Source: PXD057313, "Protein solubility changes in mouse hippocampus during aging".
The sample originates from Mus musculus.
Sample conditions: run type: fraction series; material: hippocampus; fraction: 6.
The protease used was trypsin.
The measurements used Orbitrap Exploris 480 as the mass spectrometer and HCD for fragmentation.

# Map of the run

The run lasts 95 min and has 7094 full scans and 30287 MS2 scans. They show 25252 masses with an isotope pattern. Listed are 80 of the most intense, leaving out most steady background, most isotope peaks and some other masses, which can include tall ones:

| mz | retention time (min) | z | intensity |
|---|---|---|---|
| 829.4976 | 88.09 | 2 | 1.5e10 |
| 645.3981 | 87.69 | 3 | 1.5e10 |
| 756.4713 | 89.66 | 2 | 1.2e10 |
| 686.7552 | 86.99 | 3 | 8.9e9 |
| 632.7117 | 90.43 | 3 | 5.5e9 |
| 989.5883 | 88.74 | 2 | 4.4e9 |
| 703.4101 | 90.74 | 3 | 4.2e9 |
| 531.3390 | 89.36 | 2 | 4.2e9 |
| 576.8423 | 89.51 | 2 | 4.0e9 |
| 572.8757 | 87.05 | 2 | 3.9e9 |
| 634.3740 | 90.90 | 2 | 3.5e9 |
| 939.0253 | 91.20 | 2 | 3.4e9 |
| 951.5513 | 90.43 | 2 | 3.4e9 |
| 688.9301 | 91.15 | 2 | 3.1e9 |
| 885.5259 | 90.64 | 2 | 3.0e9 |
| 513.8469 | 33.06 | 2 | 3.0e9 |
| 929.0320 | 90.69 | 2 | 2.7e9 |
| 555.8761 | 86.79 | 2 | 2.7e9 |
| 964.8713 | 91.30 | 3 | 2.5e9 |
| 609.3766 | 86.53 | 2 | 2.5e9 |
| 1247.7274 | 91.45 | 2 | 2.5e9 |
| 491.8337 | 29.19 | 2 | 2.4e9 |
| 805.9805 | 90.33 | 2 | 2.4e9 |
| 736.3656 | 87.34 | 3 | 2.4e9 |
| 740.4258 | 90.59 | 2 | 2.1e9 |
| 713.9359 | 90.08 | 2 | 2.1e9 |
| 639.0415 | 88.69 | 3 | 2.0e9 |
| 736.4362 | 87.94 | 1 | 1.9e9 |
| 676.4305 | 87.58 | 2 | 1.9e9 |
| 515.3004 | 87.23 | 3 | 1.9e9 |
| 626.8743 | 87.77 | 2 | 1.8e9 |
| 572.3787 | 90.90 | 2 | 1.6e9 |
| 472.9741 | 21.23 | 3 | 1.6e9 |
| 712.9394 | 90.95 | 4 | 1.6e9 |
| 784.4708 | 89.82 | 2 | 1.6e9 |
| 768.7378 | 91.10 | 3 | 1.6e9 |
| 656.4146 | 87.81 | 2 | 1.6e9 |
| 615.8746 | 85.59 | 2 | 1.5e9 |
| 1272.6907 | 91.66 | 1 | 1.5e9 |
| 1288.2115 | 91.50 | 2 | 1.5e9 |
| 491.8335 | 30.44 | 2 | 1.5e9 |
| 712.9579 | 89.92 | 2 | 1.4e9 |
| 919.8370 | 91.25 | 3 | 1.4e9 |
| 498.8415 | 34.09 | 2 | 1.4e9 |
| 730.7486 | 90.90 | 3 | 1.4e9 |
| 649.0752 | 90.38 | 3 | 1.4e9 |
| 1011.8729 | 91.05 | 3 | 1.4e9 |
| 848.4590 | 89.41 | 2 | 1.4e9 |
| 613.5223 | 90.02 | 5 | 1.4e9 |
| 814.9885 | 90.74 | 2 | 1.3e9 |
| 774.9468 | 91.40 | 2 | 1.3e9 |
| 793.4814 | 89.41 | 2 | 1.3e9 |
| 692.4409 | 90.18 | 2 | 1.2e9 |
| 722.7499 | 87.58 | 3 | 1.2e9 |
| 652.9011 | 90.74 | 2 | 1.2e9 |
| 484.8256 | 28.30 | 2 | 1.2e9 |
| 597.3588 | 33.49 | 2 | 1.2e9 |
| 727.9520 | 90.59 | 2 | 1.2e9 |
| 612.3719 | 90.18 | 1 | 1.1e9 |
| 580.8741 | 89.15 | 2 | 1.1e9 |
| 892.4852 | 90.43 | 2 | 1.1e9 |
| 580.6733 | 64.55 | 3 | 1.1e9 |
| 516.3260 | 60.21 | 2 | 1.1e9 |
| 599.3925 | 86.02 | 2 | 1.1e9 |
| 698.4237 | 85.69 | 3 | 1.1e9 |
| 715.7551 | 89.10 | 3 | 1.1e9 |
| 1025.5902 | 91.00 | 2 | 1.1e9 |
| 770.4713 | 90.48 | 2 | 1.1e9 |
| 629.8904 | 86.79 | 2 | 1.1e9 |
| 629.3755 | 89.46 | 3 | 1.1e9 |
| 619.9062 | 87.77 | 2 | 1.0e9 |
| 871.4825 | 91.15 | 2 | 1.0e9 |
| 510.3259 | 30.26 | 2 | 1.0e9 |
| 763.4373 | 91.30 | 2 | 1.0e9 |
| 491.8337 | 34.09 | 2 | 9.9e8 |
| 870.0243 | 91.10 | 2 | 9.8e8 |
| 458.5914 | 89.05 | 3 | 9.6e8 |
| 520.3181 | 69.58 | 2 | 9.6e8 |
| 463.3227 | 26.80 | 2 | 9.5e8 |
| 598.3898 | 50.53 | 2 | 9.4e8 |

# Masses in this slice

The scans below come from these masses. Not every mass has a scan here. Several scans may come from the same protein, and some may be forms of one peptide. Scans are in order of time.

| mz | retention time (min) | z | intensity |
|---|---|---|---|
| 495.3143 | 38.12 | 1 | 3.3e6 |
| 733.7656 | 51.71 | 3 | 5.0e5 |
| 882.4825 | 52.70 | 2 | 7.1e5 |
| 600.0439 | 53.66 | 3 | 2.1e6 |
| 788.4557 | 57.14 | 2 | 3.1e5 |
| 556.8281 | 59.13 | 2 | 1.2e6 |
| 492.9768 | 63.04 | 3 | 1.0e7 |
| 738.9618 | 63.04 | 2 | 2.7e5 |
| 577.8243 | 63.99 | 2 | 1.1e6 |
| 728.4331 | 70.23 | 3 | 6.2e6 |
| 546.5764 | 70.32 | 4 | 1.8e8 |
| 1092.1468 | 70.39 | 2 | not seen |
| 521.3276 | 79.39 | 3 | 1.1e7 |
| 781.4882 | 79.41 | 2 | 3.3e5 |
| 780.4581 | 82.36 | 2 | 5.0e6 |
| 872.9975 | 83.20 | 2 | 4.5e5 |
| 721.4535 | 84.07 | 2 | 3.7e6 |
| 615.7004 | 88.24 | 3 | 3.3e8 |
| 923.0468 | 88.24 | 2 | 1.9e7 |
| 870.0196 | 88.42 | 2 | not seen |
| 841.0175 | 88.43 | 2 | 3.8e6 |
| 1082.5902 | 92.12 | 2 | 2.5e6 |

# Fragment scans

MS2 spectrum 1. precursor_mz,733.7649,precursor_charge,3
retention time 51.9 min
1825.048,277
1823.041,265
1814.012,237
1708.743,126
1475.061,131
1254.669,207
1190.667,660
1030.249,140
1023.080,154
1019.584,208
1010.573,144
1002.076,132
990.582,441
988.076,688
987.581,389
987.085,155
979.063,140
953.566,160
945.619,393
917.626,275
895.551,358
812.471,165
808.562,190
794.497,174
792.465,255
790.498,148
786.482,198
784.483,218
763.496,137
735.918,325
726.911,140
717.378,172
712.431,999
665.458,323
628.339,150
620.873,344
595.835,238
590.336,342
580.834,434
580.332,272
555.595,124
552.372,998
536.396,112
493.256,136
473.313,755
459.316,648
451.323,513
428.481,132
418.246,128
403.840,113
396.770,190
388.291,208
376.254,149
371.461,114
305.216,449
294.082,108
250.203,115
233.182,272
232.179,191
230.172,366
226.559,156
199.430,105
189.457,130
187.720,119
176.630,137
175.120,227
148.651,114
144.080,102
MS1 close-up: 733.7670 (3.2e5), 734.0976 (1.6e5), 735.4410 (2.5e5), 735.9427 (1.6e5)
Putative peptide: [TMTpro]-AK[TMTpro]HPM[Oxidation]DTEITK[TMTpro]
Certainty: very high, 99%
Protein: AP-2 complex subunit alpha-2 (Ap2a2, P17427)
Fragment annotation: 451.323: y1; 552.372: y2; 665.458: y3; 794.497: y4; 895.551: y5; 1010.573: y6; 1254.669: y8; 376.254: b1; 808.562: b2; 945.619: b3; 473.313: b3²⁺; 1190.667: y8-CH4SO; 917.626: a3; 712.431: precursor-CH4SO³⁺; 305.216: intact tag

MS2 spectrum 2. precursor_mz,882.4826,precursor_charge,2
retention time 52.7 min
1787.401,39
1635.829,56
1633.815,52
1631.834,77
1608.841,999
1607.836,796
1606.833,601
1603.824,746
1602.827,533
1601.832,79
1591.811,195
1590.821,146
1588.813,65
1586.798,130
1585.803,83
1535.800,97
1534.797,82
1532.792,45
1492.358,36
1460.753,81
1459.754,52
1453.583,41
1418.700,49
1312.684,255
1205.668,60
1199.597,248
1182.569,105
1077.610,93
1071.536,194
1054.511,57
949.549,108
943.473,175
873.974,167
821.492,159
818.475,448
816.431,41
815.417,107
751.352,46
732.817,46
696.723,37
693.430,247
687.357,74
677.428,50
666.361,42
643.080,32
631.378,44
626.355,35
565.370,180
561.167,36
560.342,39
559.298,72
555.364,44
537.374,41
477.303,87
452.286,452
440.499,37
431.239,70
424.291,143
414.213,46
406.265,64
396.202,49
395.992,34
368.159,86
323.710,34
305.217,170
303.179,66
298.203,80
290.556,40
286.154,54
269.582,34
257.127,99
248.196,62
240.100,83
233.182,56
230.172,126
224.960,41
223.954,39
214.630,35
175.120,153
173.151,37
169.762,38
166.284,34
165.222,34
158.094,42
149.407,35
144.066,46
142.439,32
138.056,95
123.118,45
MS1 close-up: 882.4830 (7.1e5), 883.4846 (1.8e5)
Putative peptide: [TMTpro]-FLQQQQQQQQR
Certainty: very high, 99%
Protein: Cytoplasmic tRNA 2-thiolation protein 2 (Ctu2, Q3U308)
Fragment annotation: 175.120: y1; 303.179: y2; 431.239: y3; 559.298: y4; 687.357: y5; 815.417: y6; 943.473: y7; 1071.536: y8; 1199.597: y9; 1312.684: y10; 452.286: b1; 565.370: b2; 693.430: b3; 821.492: b4; 949.549: b5; 1077.610: b6; 1205.668: b7; 158.094: y1-NH3; 286.154: y2-NH3; 414.213: y3-NH3; 1054.511: y8-NH3; 1182.569: y9-NH3; 424.291: a1; 537.374: a2; 873.974: precursor-NH3²⁺; 305.217: intact tag

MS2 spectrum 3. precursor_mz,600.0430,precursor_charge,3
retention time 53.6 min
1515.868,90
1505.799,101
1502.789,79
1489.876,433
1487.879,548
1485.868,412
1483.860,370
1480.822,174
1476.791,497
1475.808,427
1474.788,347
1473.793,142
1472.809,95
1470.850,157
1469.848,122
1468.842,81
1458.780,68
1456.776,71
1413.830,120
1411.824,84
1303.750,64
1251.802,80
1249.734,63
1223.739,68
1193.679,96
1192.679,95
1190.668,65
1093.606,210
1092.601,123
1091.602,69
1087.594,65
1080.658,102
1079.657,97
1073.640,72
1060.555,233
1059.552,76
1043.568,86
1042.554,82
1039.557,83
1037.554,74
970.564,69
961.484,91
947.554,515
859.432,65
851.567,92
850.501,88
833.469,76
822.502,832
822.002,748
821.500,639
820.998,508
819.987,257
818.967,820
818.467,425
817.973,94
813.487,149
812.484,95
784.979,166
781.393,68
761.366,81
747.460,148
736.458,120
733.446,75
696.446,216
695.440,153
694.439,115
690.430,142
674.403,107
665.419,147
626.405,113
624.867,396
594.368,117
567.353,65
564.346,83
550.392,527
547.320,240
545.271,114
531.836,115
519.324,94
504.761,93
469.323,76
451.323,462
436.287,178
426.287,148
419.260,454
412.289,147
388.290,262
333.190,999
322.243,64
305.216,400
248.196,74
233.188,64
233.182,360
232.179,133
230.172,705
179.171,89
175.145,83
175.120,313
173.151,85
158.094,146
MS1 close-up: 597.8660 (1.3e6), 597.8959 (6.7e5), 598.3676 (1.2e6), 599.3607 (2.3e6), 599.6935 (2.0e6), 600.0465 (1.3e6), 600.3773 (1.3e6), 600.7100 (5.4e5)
Putative peptide: [TMTpro]-NK[TMTpro]PNADVK[TMTpro]
Certainty: very high, 99%
Protein: Glucose 1,6-bisphosphate synthase (Pgm2l1, Q8CAA7)
Fragment annotation: 451.323: y1; 550.392: y2; 665.419: y3; 736.458: y4; 850.501: y5; 947.554: y6; 690.430: y7²⁺; 419.260: b1; 851.567: b2; 426.287: b2²⁺; 531.836: b4²⁺; 567.353: b5²⁺; 624.867: b6²⁺; 674.403: b7²⁺; 833.469: y5-NH3; 594.368: precursor-NH3³⁺; 305.216: intact tag
Likely interfering peptide: [TMTpro]-K[TMTpro]VTVTNPDTGR, charge 3, m/z 599.36; its peaks: 175.120: y1; 333.190: y3; 545.271: y5; 859.432: y8; 1059.552: y10; 1251.802: b6

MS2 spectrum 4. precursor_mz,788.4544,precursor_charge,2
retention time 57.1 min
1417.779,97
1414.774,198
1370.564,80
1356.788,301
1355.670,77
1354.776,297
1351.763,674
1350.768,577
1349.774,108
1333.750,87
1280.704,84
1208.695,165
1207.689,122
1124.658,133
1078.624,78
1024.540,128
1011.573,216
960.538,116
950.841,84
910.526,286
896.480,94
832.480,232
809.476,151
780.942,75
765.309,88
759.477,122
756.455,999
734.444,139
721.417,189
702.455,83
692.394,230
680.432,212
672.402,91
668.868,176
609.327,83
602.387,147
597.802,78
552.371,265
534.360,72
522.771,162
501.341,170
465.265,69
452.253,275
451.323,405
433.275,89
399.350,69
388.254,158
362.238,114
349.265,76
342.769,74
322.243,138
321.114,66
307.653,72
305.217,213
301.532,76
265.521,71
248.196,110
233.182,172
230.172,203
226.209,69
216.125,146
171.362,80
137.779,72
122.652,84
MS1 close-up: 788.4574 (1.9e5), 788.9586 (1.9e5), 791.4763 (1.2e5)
Putative peptide: [TMTpro]-M[Oxidation]LTTEQTK[TMTpro]
Certainty: very high, 99%
Protein: Dystonin (Dst, Q91ZU6)
Fragment annotation: 451.323: y1; 552.371: y2; 680.432: y3; 809.476: y4; 910.526: y5; 1011.573: y6; 1124.658: y7; 452.253: b1; 896.480: b5; 1024.540: b6; 534.360: y2-H2O; 501.341: b2-CH4SO; 602.387: b3-CH4SO; 832.480: b5-CH4SO; 960.538: b6-CH4SO; 756.455: precursor-CH4SO²⁺; 305.217: intact tag

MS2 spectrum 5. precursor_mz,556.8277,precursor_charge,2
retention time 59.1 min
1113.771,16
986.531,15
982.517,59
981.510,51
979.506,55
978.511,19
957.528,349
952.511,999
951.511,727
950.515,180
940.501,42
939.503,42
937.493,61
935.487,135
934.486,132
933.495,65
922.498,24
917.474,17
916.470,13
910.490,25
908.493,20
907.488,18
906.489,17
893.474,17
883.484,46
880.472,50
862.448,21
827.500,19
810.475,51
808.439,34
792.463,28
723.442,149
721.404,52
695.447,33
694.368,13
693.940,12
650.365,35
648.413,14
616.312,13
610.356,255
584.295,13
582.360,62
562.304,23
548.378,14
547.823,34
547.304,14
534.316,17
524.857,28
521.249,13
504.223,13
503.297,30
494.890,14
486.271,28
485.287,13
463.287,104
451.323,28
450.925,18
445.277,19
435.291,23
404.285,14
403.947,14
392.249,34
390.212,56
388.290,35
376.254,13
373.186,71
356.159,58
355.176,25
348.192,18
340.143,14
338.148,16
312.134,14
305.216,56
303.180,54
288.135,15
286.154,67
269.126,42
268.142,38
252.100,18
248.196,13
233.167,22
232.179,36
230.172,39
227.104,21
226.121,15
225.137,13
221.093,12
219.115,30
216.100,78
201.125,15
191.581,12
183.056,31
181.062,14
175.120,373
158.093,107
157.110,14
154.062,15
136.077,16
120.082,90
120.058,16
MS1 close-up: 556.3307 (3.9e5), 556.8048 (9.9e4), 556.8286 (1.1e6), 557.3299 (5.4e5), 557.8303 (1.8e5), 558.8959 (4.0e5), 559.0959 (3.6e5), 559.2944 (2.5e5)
Putative peptide: [TMTpro]-SAFLSQR
Certainty: very high, 99%
Protein: Nuclear pore complex protein Nup214 (Nup214, Q80U93)
Fragment annotation: 175.120: y1; 303.180: y2; 390.212: y3; 503.297: y4; 650.365: y5; 721.404: y6; 392.249: b1; 463.287: b2; 610.356: b3; 723.442: b4; 810.475: b5; 157.110: y1-H2O; 158.093: y1-NH3; 286.154: y2-NH3; 373.186: y3-NH3; 485.287: y4-H2O; 486.271: y4-NH3; 445.277: b2-H2O; 792.463: b5-H2O; 435.291: a2; 582.360: a3; 695.447: a4; 547.823: precursor-H2O²⁺; 348.192: internal FLS; 120.082: F immonium; 305.216: intact tag

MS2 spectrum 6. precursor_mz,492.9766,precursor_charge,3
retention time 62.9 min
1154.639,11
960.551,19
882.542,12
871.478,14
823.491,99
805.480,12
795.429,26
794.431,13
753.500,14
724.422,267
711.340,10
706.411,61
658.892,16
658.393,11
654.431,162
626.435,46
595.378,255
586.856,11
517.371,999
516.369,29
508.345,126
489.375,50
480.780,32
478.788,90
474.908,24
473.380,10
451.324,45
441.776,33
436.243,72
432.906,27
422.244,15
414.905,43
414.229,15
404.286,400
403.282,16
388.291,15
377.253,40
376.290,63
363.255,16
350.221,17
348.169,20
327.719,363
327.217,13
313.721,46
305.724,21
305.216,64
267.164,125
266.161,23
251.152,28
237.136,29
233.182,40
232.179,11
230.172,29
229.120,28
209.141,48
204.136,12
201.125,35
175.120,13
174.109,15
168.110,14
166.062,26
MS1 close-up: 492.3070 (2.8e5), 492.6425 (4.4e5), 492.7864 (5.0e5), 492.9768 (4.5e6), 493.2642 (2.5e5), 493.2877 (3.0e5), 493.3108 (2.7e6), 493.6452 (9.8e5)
Putative peptide: [TMTpro]-VIHVESGK[TMTpro]
Certainty: very high, 99%
Protein: SWI/SNF-related matrix-associated actin-dependent regulator of chromatin subfamily A member 4 (Smarca4, Q3TKT4)
Fragment annotation: 451.324: y1; 508.345: y2; 595.378: y3; 724.422: y4; 823.491: y5; 960.551: y6; 480.780: y6²⁺; 404.286: b1; 517.371: b2; 654.431: b3; 327.719: b3²⁺; 753.500: b4; 377.253: b4²⁺; 882.542: b5; 441.776: b5²⁺; 706.411: y4-H2O; 805.480: y5-H2O; 376.290: a1; 489.375: a2; 626.435: a3; 201.125: internal VE-CO; 209.141: internal HV-CO; 229.120: internal VE; 237.136: internal HV; 251.152: internal IH; 350.221: internal IHV; 305.216: intact tag

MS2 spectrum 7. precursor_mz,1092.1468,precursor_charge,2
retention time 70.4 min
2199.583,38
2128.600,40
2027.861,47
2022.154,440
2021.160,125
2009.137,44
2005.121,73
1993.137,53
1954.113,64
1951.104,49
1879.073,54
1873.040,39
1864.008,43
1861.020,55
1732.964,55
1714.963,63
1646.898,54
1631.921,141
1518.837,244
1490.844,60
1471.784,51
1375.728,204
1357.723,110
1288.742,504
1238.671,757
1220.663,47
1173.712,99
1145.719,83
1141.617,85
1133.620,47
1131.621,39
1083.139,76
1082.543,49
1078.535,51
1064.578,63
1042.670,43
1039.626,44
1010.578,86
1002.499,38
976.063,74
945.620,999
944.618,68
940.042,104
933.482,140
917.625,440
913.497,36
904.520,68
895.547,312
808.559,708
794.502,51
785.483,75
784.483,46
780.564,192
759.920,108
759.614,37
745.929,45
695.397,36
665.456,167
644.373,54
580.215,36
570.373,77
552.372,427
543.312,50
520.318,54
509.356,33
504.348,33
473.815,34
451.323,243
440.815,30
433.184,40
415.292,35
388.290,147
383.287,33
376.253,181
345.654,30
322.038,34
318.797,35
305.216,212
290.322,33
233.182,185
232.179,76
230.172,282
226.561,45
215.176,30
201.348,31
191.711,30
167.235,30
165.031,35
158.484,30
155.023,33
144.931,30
Compared with scan 1, the neutral mass is about 15.99 Da lighter. The peaks in common include scan 1's b2, b3, y1, y2, y3, y4, y5 and y6. Shifted by that mass: that scan's y8 to 1238.671.
Putative peptide: [TMTpro]-AK[TMTpro]HPMDTEITK[TMTpro]
Certainty: very high, 99%
Protein: AP-2 complex subunit alpha-2 (Ap2a2, P17427)
Fragment annotation: 451.323: y1; 552.372: y2; 665.456: y3; 794.502: y4; 895.547: y5; 1010.578: y6; 1141.617: y7; 1238.671: y8; 1375.728: y9; 904.520: y10²⁺; 376.253: b1; 808.559: b2; 945.620: b3; 1042.670: b4; 1173.712: b5; 1288.742: b6; 695.397: b7²⁺; 1518.837: b8; 759.920: b8²⁺; 1631.921: b9; 1732.964: b10; 1220.663: y8-H2O; 1357.723: y9-H2O; 1714.963: b10-H2O; 780.564: a2; 917.625: a3; 1145.719: a5; 1490.844: a8; 1083.139: precursor-H2O²⁺; 570.373: internal K[TMTpro]H; 305.216: intact tag

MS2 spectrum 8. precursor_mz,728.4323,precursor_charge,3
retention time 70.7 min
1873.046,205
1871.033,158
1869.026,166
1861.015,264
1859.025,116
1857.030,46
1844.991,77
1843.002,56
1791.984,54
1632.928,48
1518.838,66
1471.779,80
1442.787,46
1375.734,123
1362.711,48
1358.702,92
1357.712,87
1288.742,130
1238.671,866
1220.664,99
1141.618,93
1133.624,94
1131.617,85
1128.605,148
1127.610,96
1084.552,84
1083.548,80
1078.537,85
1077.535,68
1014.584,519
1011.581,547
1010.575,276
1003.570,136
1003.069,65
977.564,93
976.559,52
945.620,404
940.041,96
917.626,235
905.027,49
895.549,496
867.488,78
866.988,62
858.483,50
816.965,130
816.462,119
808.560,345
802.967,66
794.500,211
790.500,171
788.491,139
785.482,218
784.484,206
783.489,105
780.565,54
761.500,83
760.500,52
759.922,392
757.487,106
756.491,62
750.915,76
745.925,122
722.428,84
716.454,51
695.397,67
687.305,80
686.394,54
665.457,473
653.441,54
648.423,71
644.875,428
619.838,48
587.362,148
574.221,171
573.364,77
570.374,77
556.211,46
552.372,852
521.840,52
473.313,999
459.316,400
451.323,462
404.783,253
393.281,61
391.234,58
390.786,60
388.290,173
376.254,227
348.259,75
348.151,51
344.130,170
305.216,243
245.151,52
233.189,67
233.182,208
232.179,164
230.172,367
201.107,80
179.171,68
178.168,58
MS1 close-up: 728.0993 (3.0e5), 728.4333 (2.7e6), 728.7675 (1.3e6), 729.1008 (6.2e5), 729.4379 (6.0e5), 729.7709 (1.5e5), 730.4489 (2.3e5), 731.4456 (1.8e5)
Same neutral mass as scan 7, at another charge and at about the same time. Shared peaks include that scan's y2, y3, y4, y5, y6, y7, y8 and y9.
Putative peptide: [TMTpro]-AK[TMTpro]HPMDTEITK[TMTpro]
Certainty: very high, 99%
Protein: AP-2 complex subunit alpha-2 (Ap2a2, P17427)
Fragment annotation: 451.323: y1; 552.372: y2; 665.457: y3; 794.500: y4; 895.549: y5; 1010.575: y6; 1141.618: y7; 1238.671: y8; 619.838: y8²⁺; 1375.734: y9; 376.254: b1; 808.560: b2; 404.783: b2²⁺; 945.620: b3; 473.313: b3²⁺; 521.840: b4²⁺; 587.362: b5²⁺; 1288.742: b6; 644.875: b6²⁺; 695.397: b7²⁺; 1518.838: b8; 759.922: b8²⁺; 816.462: b9²⁺; 866.988: b10²⁺; 1220.664: y8-H2O; 1357.712: y9-H2O; 1358.702: y9-NH3; 686.394: b7-H2O²⁺; 750.915: b8-H2O²⁺; 348.259: a1; 780.565: a2; 917.626: a3; 722.428: precursor-H2O³⁺; 344.130: internal PMD; 570.374: internal K[TMTpro]H; 574.221: internal PMDTE; 687.305: internal PMDTEI; 305.216: intact tag; 816.965: b9²⁺ M+1; 867.488: b10²⁺ M+1

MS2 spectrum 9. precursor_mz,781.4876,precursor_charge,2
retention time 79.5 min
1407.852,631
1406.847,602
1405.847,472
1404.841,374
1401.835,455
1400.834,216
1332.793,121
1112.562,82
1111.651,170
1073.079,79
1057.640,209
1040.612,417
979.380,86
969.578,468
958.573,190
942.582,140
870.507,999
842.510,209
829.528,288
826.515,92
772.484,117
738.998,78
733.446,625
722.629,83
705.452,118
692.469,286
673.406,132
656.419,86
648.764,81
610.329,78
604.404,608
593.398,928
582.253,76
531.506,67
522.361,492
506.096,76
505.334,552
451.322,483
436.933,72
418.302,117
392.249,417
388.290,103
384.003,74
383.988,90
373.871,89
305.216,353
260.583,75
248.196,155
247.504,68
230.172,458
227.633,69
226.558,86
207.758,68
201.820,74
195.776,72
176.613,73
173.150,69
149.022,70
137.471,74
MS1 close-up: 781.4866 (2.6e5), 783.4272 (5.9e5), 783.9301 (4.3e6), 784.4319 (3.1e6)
Putative peptide: [TMTpro]-SIVEHVAAK[TMTpro]
Certainty: very high, 99%
Protein: Phosphoserine phosphatase (Psph, Q99LS3)
Fragment annotation: 451.322: y1; 522.361: y2; 593.398: y3; 692.469: y4; 829.528: y5; 958.573: y6; 1057.640: y7; 392.249: b1; 505.334: b2; 604.404: b3; 733.446: b4; 870.507: b5; 969.578: b6; 1040.612: b7; 1111.651: b8; 705.452: a4; 842.510: a5; 772.484: precursor-H2O²⁺; 305.216: intact tag

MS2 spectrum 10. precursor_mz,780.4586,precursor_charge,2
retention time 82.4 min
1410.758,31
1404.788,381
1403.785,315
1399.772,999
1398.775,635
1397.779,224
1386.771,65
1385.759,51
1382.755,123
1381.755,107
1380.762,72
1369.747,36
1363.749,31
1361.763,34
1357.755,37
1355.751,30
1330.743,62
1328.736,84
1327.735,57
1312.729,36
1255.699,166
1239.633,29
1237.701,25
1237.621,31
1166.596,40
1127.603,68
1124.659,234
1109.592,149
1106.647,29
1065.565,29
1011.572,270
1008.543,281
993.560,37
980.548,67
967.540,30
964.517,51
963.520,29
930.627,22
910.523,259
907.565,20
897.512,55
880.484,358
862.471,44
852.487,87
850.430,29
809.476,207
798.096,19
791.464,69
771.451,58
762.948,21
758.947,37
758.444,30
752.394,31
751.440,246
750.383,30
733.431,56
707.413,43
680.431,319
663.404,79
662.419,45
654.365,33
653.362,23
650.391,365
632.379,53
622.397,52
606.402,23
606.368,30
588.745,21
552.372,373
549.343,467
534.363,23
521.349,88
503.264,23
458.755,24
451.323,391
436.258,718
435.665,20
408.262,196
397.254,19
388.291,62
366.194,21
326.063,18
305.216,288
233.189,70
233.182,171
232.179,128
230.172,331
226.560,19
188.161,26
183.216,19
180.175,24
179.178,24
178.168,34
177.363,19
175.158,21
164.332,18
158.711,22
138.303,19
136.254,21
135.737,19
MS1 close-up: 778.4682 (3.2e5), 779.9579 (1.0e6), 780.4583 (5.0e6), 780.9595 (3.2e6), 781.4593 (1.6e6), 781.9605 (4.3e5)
Relative to scan 4, the neutral mass is about 15.99 Da lighter. The peaks in common include scan 4's y1, y2, y3, y4, y5, y6 and y7. Shifted by that mass: that scan's b1 to 436.258, b5 to 880.484, b6 to 1008.543.
Putative peptide: [TMTpro]-MLTTEQTK[TMTpro]
Certainty: very high, 99%
Protein: Dystonin (Dst, Q91ZU6)
Fragment annotation: 451.323: y1; 552.372: y2; 680.431: y3; 809.476: y4; 910.523: y5; 1011.572: y6; 1124.659: y7; 436.258: b1; 549.343: b2; 650.391: b3; 751.440: b4; 880.484: b5; 1008.543: b6; 1109.592: b7; 534.363: y2-H2O; 662.419: y3-H2O; 663.404: y3-NH3; 791.464: y4-H2O; 993.560: y6-H2O; 1106.647: y7-H2O; 632.379: b3-H2O; 733.431: b4-H2O; 862.471: b5-H2O; 408.262: a1; 521.349: a2; 622.397: a3; 852.487: a5; 980.548: a6; 771.451: precursor-H2O²⁺; 305.216: intact tag

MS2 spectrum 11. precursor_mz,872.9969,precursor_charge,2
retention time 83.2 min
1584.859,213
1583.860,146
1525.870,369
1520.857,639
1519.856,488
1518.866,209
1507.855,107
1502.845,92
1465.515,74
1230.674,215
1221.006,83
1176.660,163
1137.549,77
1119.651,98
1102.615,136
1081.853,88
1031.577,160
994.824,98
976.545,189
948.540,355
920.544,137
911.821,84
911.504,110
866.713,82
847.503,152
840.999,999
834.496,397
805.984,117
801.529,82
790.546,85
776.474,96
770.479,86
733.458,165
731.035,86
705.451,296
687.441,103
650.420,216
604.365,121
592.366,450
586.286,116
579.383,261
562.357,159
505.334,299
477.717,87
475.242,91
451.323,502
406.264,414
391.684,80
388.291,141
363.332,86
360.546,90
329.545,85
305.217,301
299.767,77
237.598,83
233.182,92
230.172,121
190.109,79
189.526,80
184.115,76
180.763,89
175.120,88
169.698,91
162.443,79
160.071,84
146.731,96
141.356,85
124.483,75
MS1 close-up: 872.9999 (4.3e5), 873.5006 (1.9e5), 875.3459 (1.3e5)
Putative peptide: [TMTpro]-TVSLENM[Oxidation]AQK[TMTpro]
Certainty: very high, 99%
Protein: Dystonin (Dst, Q91ZU6)
Fragment annotation: 451.323: y1; 579.383: y2; 650.420: y3; 911.504: y5; 406.264: b1; 505.334: b2; 592.366: b3; 705.451: b4; 834.496: b5; 948.540: b6; 562.357: y2-NH3; 733.458: y4-CH4SO; 847.503: y5-CH4SO; 976.545: y6-CH4SO; 1176.660: y8-CH4SO; 687.441: b4-H2O; 1031.577: b7-CH4SO; 1102.615: b8-CH4SO; 1230.674: b9-CH4SO; 920.544: a6; 840.999: precursor-CH4SO²⁺; 305.217: intact tag

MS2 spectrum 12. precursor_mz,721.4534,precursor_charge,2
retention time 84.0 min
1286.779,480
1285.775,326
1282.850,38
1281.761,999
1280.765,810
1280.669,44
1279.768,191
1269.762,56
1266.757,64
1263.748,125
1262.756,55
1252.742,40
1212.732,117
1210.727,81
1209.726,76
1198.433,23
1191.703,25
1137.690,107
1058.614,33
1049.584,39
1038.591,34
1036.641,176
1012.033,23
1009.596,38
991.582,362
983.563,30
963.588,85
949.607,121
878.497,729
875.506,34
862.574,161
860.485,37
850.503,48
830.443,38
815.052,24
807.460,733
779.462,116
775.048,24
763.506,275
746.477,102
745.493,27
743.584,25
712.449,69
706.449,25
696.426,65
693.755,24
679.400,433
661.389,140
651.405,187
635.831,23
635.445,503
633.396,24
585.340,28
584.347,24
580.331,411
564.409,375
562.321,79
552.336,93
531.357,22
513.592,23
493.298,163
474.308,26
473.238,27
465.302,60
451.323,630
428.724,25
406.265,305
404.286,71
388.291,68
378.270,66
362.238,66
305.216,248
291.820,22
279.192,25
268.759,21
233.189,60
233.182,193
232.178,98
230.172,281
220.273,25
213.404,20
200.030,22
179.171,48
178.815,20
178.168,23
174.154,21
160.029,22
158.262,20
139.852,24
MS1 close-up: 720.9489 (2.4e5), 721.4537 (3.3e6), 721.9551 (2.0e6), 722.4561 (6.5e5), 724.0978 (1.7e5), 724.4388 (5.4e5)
Putative peptide: [TMTpro]-TSSVQALK[TMTpro]
Certainty: very high, 99%
Protein: Dystonin (Dst, Q91ZU6)
Fragment annotation: 451.323: y1; 564.409: y2; 635.445: y3; 763.506: y4; 862.574: y5; 949.607: y6; 1036.641: y7; 406.265: b1; 493.298: b2; 580.331: b3; 679.400: b4; 807.460: b5; 878.497: b6; 991.582: b7; 745.493: y4-H2O; 746.477: y4-NH3; 562.321: b3-H2O; 661.389: b4-H2O; 860.485: b6-H2O; 378.270: a1; 465.302: a2; 552.336: a3; 651.405: a4; 779.462: a5; 850.503: a6; 963.588: a7; 712.449: precursor-H2O²⁺; 305.216: intact tag

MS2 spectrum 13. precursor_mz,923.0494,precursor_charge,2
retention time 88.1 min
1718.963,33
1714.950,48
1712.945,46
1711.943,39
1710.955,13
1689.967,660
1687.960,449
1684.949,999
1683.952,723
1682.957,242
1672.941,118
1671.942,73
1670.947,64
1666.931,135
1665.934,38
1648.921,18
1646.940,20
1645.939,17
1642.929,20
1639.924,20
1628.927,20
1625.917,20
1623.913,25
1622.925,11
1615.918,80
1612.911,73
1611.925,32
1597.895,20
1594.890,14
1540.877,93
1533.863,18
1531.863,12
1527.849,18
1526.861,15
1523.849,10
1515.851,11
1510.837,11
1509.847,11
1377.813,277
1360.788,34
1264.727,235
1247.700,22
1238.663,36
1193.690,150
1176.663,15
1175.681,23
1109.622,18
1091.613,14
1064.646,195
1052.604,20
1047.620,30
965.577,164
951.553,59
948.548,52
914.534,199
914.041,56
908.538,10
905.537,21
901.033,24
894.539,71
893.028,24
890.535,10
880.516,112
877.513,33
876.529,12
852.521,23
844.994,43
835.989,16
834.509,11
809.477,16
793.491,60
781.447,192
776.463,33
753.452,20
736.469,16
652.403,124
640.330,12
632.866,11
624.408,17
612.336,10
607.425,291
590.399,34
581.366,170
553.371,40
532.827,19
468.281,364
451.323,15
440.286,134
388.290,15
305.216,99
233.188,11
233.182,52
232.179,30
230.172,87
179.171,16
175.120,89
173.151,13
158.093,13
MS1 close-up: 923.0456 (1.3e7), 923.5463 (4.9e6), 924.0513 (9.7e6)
Putative peptide: [TMTpro]-YLAEVATGEK[TMTpro]R
Certainty: very high, 99%
Protein: 14-3-3 protein gamma (Ywhag, P61982)
Fragment annotation: 175.120: y1; 607.425: y2; 736.469: y3; 793.491: y4; 894.539: y5; 965.577: y6; 1064.646: y7; 532.827: y7²⁺; 1193.690: y8; 1264.727: y9; 632.866: y9²⁺; 1377.813: y10; 468.281: b1; 581.366: b2; 652.403: b3; 781.447: b4; 880.516: b5; 951.553: b6; 1052.604: b7; 1109.622: b8; 1238.663: b9; 835.989: b10²⁺; 158.093: y1-NH3; 590.399: y2-NH3; 776.463: y4-NH3; 876.529: y5-H2O; 877.513: y5-NH3; 948.548: y6-NH3; 1047.620: y7-NH3; 1175.681: y8-H2O; 1176.663: y8-NH3; 1247.700: y9-NH3; 1360.788: y10-NH3; 1091.613: b8-H2O; 440.286: a1; 553.371: a2; 624.408: a3; 753.452: a4; 852.521: a5; 914.041: precursor-H2O²⁺; 914.534: precursor-NH3²⁺; 305.216: intact tag

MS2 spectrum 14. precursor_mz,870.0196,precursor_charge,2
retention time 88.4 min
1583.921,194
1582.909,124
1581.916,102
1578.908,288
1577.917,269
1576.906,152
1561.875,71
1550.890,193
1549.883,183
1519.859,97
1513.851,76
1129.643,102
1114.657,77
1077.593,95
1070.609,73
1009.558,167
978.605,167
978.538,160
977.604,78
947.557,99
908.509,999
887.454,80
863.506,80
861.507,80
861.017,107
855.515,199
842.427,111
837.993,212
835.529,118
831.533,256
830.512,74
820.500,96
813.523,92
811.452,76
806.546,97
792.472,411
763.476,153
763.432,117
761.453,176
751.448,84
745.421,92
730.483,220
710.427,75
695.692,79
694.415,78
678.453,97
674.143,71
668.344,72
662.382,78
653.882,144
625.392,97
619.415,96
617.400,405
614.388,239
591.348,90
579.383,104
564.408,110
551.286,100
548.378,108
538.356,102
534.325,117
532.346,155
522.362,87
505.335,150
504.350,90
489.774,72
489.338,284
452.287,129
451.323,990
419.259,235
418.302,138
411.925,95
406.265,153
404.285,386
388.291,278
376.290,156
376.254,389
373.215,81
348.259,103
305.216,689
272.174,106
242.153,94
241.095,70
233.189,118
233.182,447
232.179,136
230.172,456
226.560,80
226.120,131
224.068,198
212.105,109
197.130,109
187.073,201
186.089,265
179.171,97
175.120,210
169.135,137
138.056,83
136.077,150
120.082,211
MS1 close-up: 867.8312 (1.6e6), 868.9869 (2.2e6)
Putative peptide: [TMTpro]-AIQLTPGESSK[TMTpro]
Certainty: very high, 99%
Protein: Mitogen-activated protein kinase kinase kinase 9 (Map3k9, Q3U1V8)
Fragment annotation: 451.323: y1; 538.356: y2; 625.392: y3; 811.452: y5; 908.509: y6; 1009.558: y7; 376.254: b1; 489.338: b2; 617.400: b3; 730.483: b4; 831.533: b5; 1114.657: b8; 813.523: b5-H2O; 348.259: a1; 861.017: precursor-H2O²⁺; 861.507: precursor-NH3²⁺; 305.216: intact tag

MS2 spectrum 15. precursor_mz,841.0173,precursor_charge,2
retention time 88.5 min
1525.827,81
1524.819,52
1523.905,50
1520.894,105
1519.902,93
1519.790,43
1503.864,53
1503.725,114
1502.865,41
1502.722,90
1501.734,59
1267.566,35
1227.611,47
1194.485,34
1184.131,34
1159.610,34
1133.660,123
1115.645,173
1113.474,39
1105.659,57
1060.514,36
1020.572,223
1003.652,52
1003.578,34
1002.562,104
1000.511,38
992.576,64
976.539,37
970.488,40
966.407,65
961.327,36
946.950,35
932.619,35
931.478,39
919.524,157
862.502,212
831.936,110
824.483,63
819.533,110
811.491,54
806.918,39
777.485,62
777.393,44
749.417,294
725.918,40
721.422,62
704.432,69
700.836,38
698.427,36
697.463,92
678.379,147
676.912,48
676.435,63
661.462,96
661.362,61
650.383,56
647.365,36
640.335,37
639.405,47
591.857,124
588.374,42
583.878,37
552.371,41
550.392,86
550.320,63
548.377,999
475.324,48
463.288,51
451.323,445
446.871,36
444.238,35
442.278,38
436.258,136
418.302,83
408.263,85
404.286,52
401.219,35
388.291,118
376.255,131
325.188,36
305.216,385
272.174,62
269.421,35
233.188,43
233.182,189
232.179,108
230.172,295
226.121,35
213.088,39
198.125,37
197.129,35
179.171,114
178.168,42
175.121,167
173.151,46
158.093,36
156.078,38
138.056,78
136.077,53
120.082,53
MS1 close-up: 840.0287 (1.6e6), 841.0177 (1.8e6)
Putative peptide: [TMTpro]-ASSQALGTIPK[TMTpro]
Certainty: very high, 99%
Protein: Microspherule protein 1 (Mcrs1, Q99L90)
Fragment annotation: 451.323: y1; 548.377: y2; 661.462: y3; 819.533: y5; 932.619: y6; 1003.652: y7; 376.255: b1; 463.288: b2; 550.320: b3; 678.379: b4; 749.417: b5; 862.502: b6; 919.524: b7; 1020.572: b8; 1133.660: b9; 1002.562: b8-H2O; 1115.645: b9-H2O; 650.383: a4; 721.422: a5; 992.576: a8; 1105.659: a9; 305.216: intact tag

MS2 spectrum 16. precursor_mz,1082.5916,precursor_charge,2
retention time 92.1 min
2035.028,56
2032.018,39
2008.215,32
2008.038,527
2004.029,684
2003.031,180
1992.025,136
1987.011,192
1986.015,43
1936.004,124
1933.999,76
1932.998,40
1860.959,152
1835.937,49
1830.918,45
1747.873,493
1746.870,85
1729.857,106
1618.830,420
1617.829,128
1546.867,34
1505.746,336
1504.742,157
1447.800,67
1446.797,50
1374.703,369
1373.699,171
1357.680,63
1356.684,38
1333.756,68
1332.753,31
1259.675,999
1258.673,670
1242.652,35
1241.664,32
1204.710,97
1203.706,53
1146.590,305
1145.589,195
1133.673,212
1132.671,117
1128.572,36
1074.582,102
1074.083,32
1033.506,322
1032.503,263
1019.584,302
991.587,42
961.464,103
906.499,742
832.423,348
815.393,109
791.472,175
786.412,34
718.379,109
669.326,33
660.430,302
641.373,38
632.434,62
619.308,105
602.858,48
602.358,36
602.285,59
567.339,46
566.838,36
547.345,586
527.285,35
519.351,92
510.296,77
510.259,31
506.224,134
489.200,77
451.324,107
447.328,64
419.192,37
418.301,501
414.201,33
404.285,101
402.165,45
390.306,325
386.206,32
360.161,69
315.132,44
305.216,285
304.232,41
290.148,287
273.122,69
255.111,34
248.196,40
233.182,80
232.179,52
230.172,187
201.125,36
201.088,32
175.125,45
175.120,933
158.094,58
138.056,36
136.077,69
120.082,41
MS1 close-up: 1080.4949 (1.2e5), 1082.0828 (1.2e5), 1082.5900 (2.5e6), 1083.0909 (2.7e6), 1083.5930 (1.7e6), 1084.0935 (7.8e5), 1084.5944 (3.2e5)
Putative peptide: [TMTpro]-LELMDIIAENVLSEDR
Certainty: very high, 99%
Protein: Vacuolar protein sorting-associated protein 33A (Vps33a, Q9D2N9)
Fragment annotation: 175.120: y1; 290.148: y2; 419.192: y3; 506.224: y4; 619.308: y5; 718.379: y6; 832.423: y7; 961.464: y8; 1032.503: y9; 1145.589: y10; 1258.673: y11; 1373.699: y12; 1504.742: y13; 1617.829: y14; 1746.870: y15; 418.301: b1; 547.345: b2; 660.430: b3; 791.472: b4; 906.499: b5; 1019.584: b6; 1132.671: b7; 1203.706: b8; 1332.753: b9; 1446.797: b10; 158.094: y1-NH3; 273.122: y2-NH3; 402.165: y3-NH3; 489.200: y4-NH3; 602.285: y5-NH3; 815.393: y7-NH3; 1128.572: y10-NH3; 1356.684: y12-NH3; 1729.857: y15-NH3; 390.306: a1; 519.351: a2; 632.434: a3; 991.587: a6; 201.088: internal AE; 201.125: internal LS; 315.132: internal AEN; 360.161: internal LMD; 414.201: internal AENV; 305.216: intact tag; 1033.506: y9 M+1; 1259.675: y11 M+1; 1357.680: y12-NH3 M+1; 1447.800: b10 M+1

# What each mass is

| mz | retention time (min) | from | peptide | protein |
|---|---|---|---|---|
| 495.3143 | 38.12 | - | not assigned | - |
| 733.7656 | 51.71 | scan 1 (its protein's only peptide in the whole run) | [TMTpro]-AK[TMTpro]HPM[Oxidation]DTEITK[TMTpro] | Ap2a2 (rests on one peptide) |
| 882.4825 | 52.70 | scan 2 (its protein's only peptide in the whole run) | [TMTpro]-FLQQQQQQQQR | Ctu2 (rests on one peptide) |
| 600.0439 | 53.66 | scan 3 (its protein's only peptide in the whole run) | [TMTpro]-NK[TMTpro]PNADVK[TMTpro] | Pgm2l1 (rests on one peptide) |
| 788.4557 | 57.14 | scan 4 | [TMTpro]-M[Oxidation]LTTEQTK[TMTpro] | Dst |
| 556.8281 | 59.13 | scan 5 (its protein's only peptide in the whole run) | [TMTpro]-SAFLSQR | Nup214 (rests on one peptide) |
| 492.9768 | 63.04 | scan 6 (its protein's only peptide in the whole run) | [TMTpro]-VIHVESGK[TMTpro] | Smarca4 (rests on one peptide) |
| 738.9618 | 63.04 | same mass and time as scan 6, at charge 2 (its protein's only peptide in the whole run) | [TMTpro]-VIHVESGK[TMTpro] | Smarca4 (rests on one peptide) |
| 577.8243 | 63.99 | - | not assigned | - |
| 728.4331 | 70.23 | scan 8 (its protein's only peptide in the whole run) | [TMTpro]-AK[TMTpro]HPMDTEITK[TMTpro] | Ap2a2 (rests on one peptide) |
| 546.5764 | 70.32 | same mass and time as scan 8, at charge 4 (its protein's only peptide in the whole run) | [TMTpro]-AK[TMTpro]HPMDTEITK[TMTpro] | Ap2a2 (rests on one peptide) |
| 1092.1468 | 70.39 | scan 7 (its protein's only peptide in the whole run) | [TMTpro]-AK[TMTpro]HPMDTEITK[TMTpro] | Ap2a2 (rests on one peptide) |
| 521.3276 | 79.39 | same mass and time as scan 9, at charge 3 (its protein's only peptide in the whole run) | [TMTpro]-SIVEHVAAK[TMTpro] | Psph (rests on one peptide) |
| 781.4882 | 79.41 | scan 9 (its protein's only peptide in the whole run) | [TMTpro]-SIVEHVAAK[TMTpro] | Psph (rests on one peptide) |
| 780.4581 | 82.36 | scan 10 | [TMTpro]-MLTTEQTK[TMTpro] | Dst |
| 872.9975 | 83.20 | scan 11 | [TMTpro]-TVSLENM[Oxidation]AQK[TMTpro] | Dst |
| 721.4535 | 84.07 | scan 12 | [TMTpro]-TSSVQALK[TMTpro] | Dst |
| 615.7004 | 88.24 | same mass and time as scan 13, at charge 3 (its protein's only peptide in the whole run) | [TMTpro]-YLAEVATGEK[TMTpro]R | Ywhag (rests on one peptide) |
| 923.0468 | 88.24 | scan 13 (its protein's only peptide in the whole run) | [TMTpro]-YLAEVATGEK[TMTpro]R | Ywhag (rests on one peptide) |
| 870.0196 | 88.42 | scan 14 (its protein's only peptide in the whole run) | [TMTpro]-AIQLTPGESSK[TMTpro] | Map3k9 (rests on one peptide) |
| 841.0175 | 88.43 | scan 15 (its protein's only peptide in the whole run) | [TMTpro]-ASSQALGTIPK[TMTpro] | Mcrs1 (rests on one peptide) |
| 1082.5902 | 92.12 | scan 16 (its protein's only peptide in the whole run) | [TMTpro]-LELMDIIAENVLSEDR | Vps33a (rests on one peptide) |

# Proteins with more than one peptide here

- Scans 4, 10, 11 and 12: 3 peptides of Dystonin (Dst, Q91ZU6). These scans cover residues 489-496, 4985-4994 and 6690-6697 of its 7393 residues.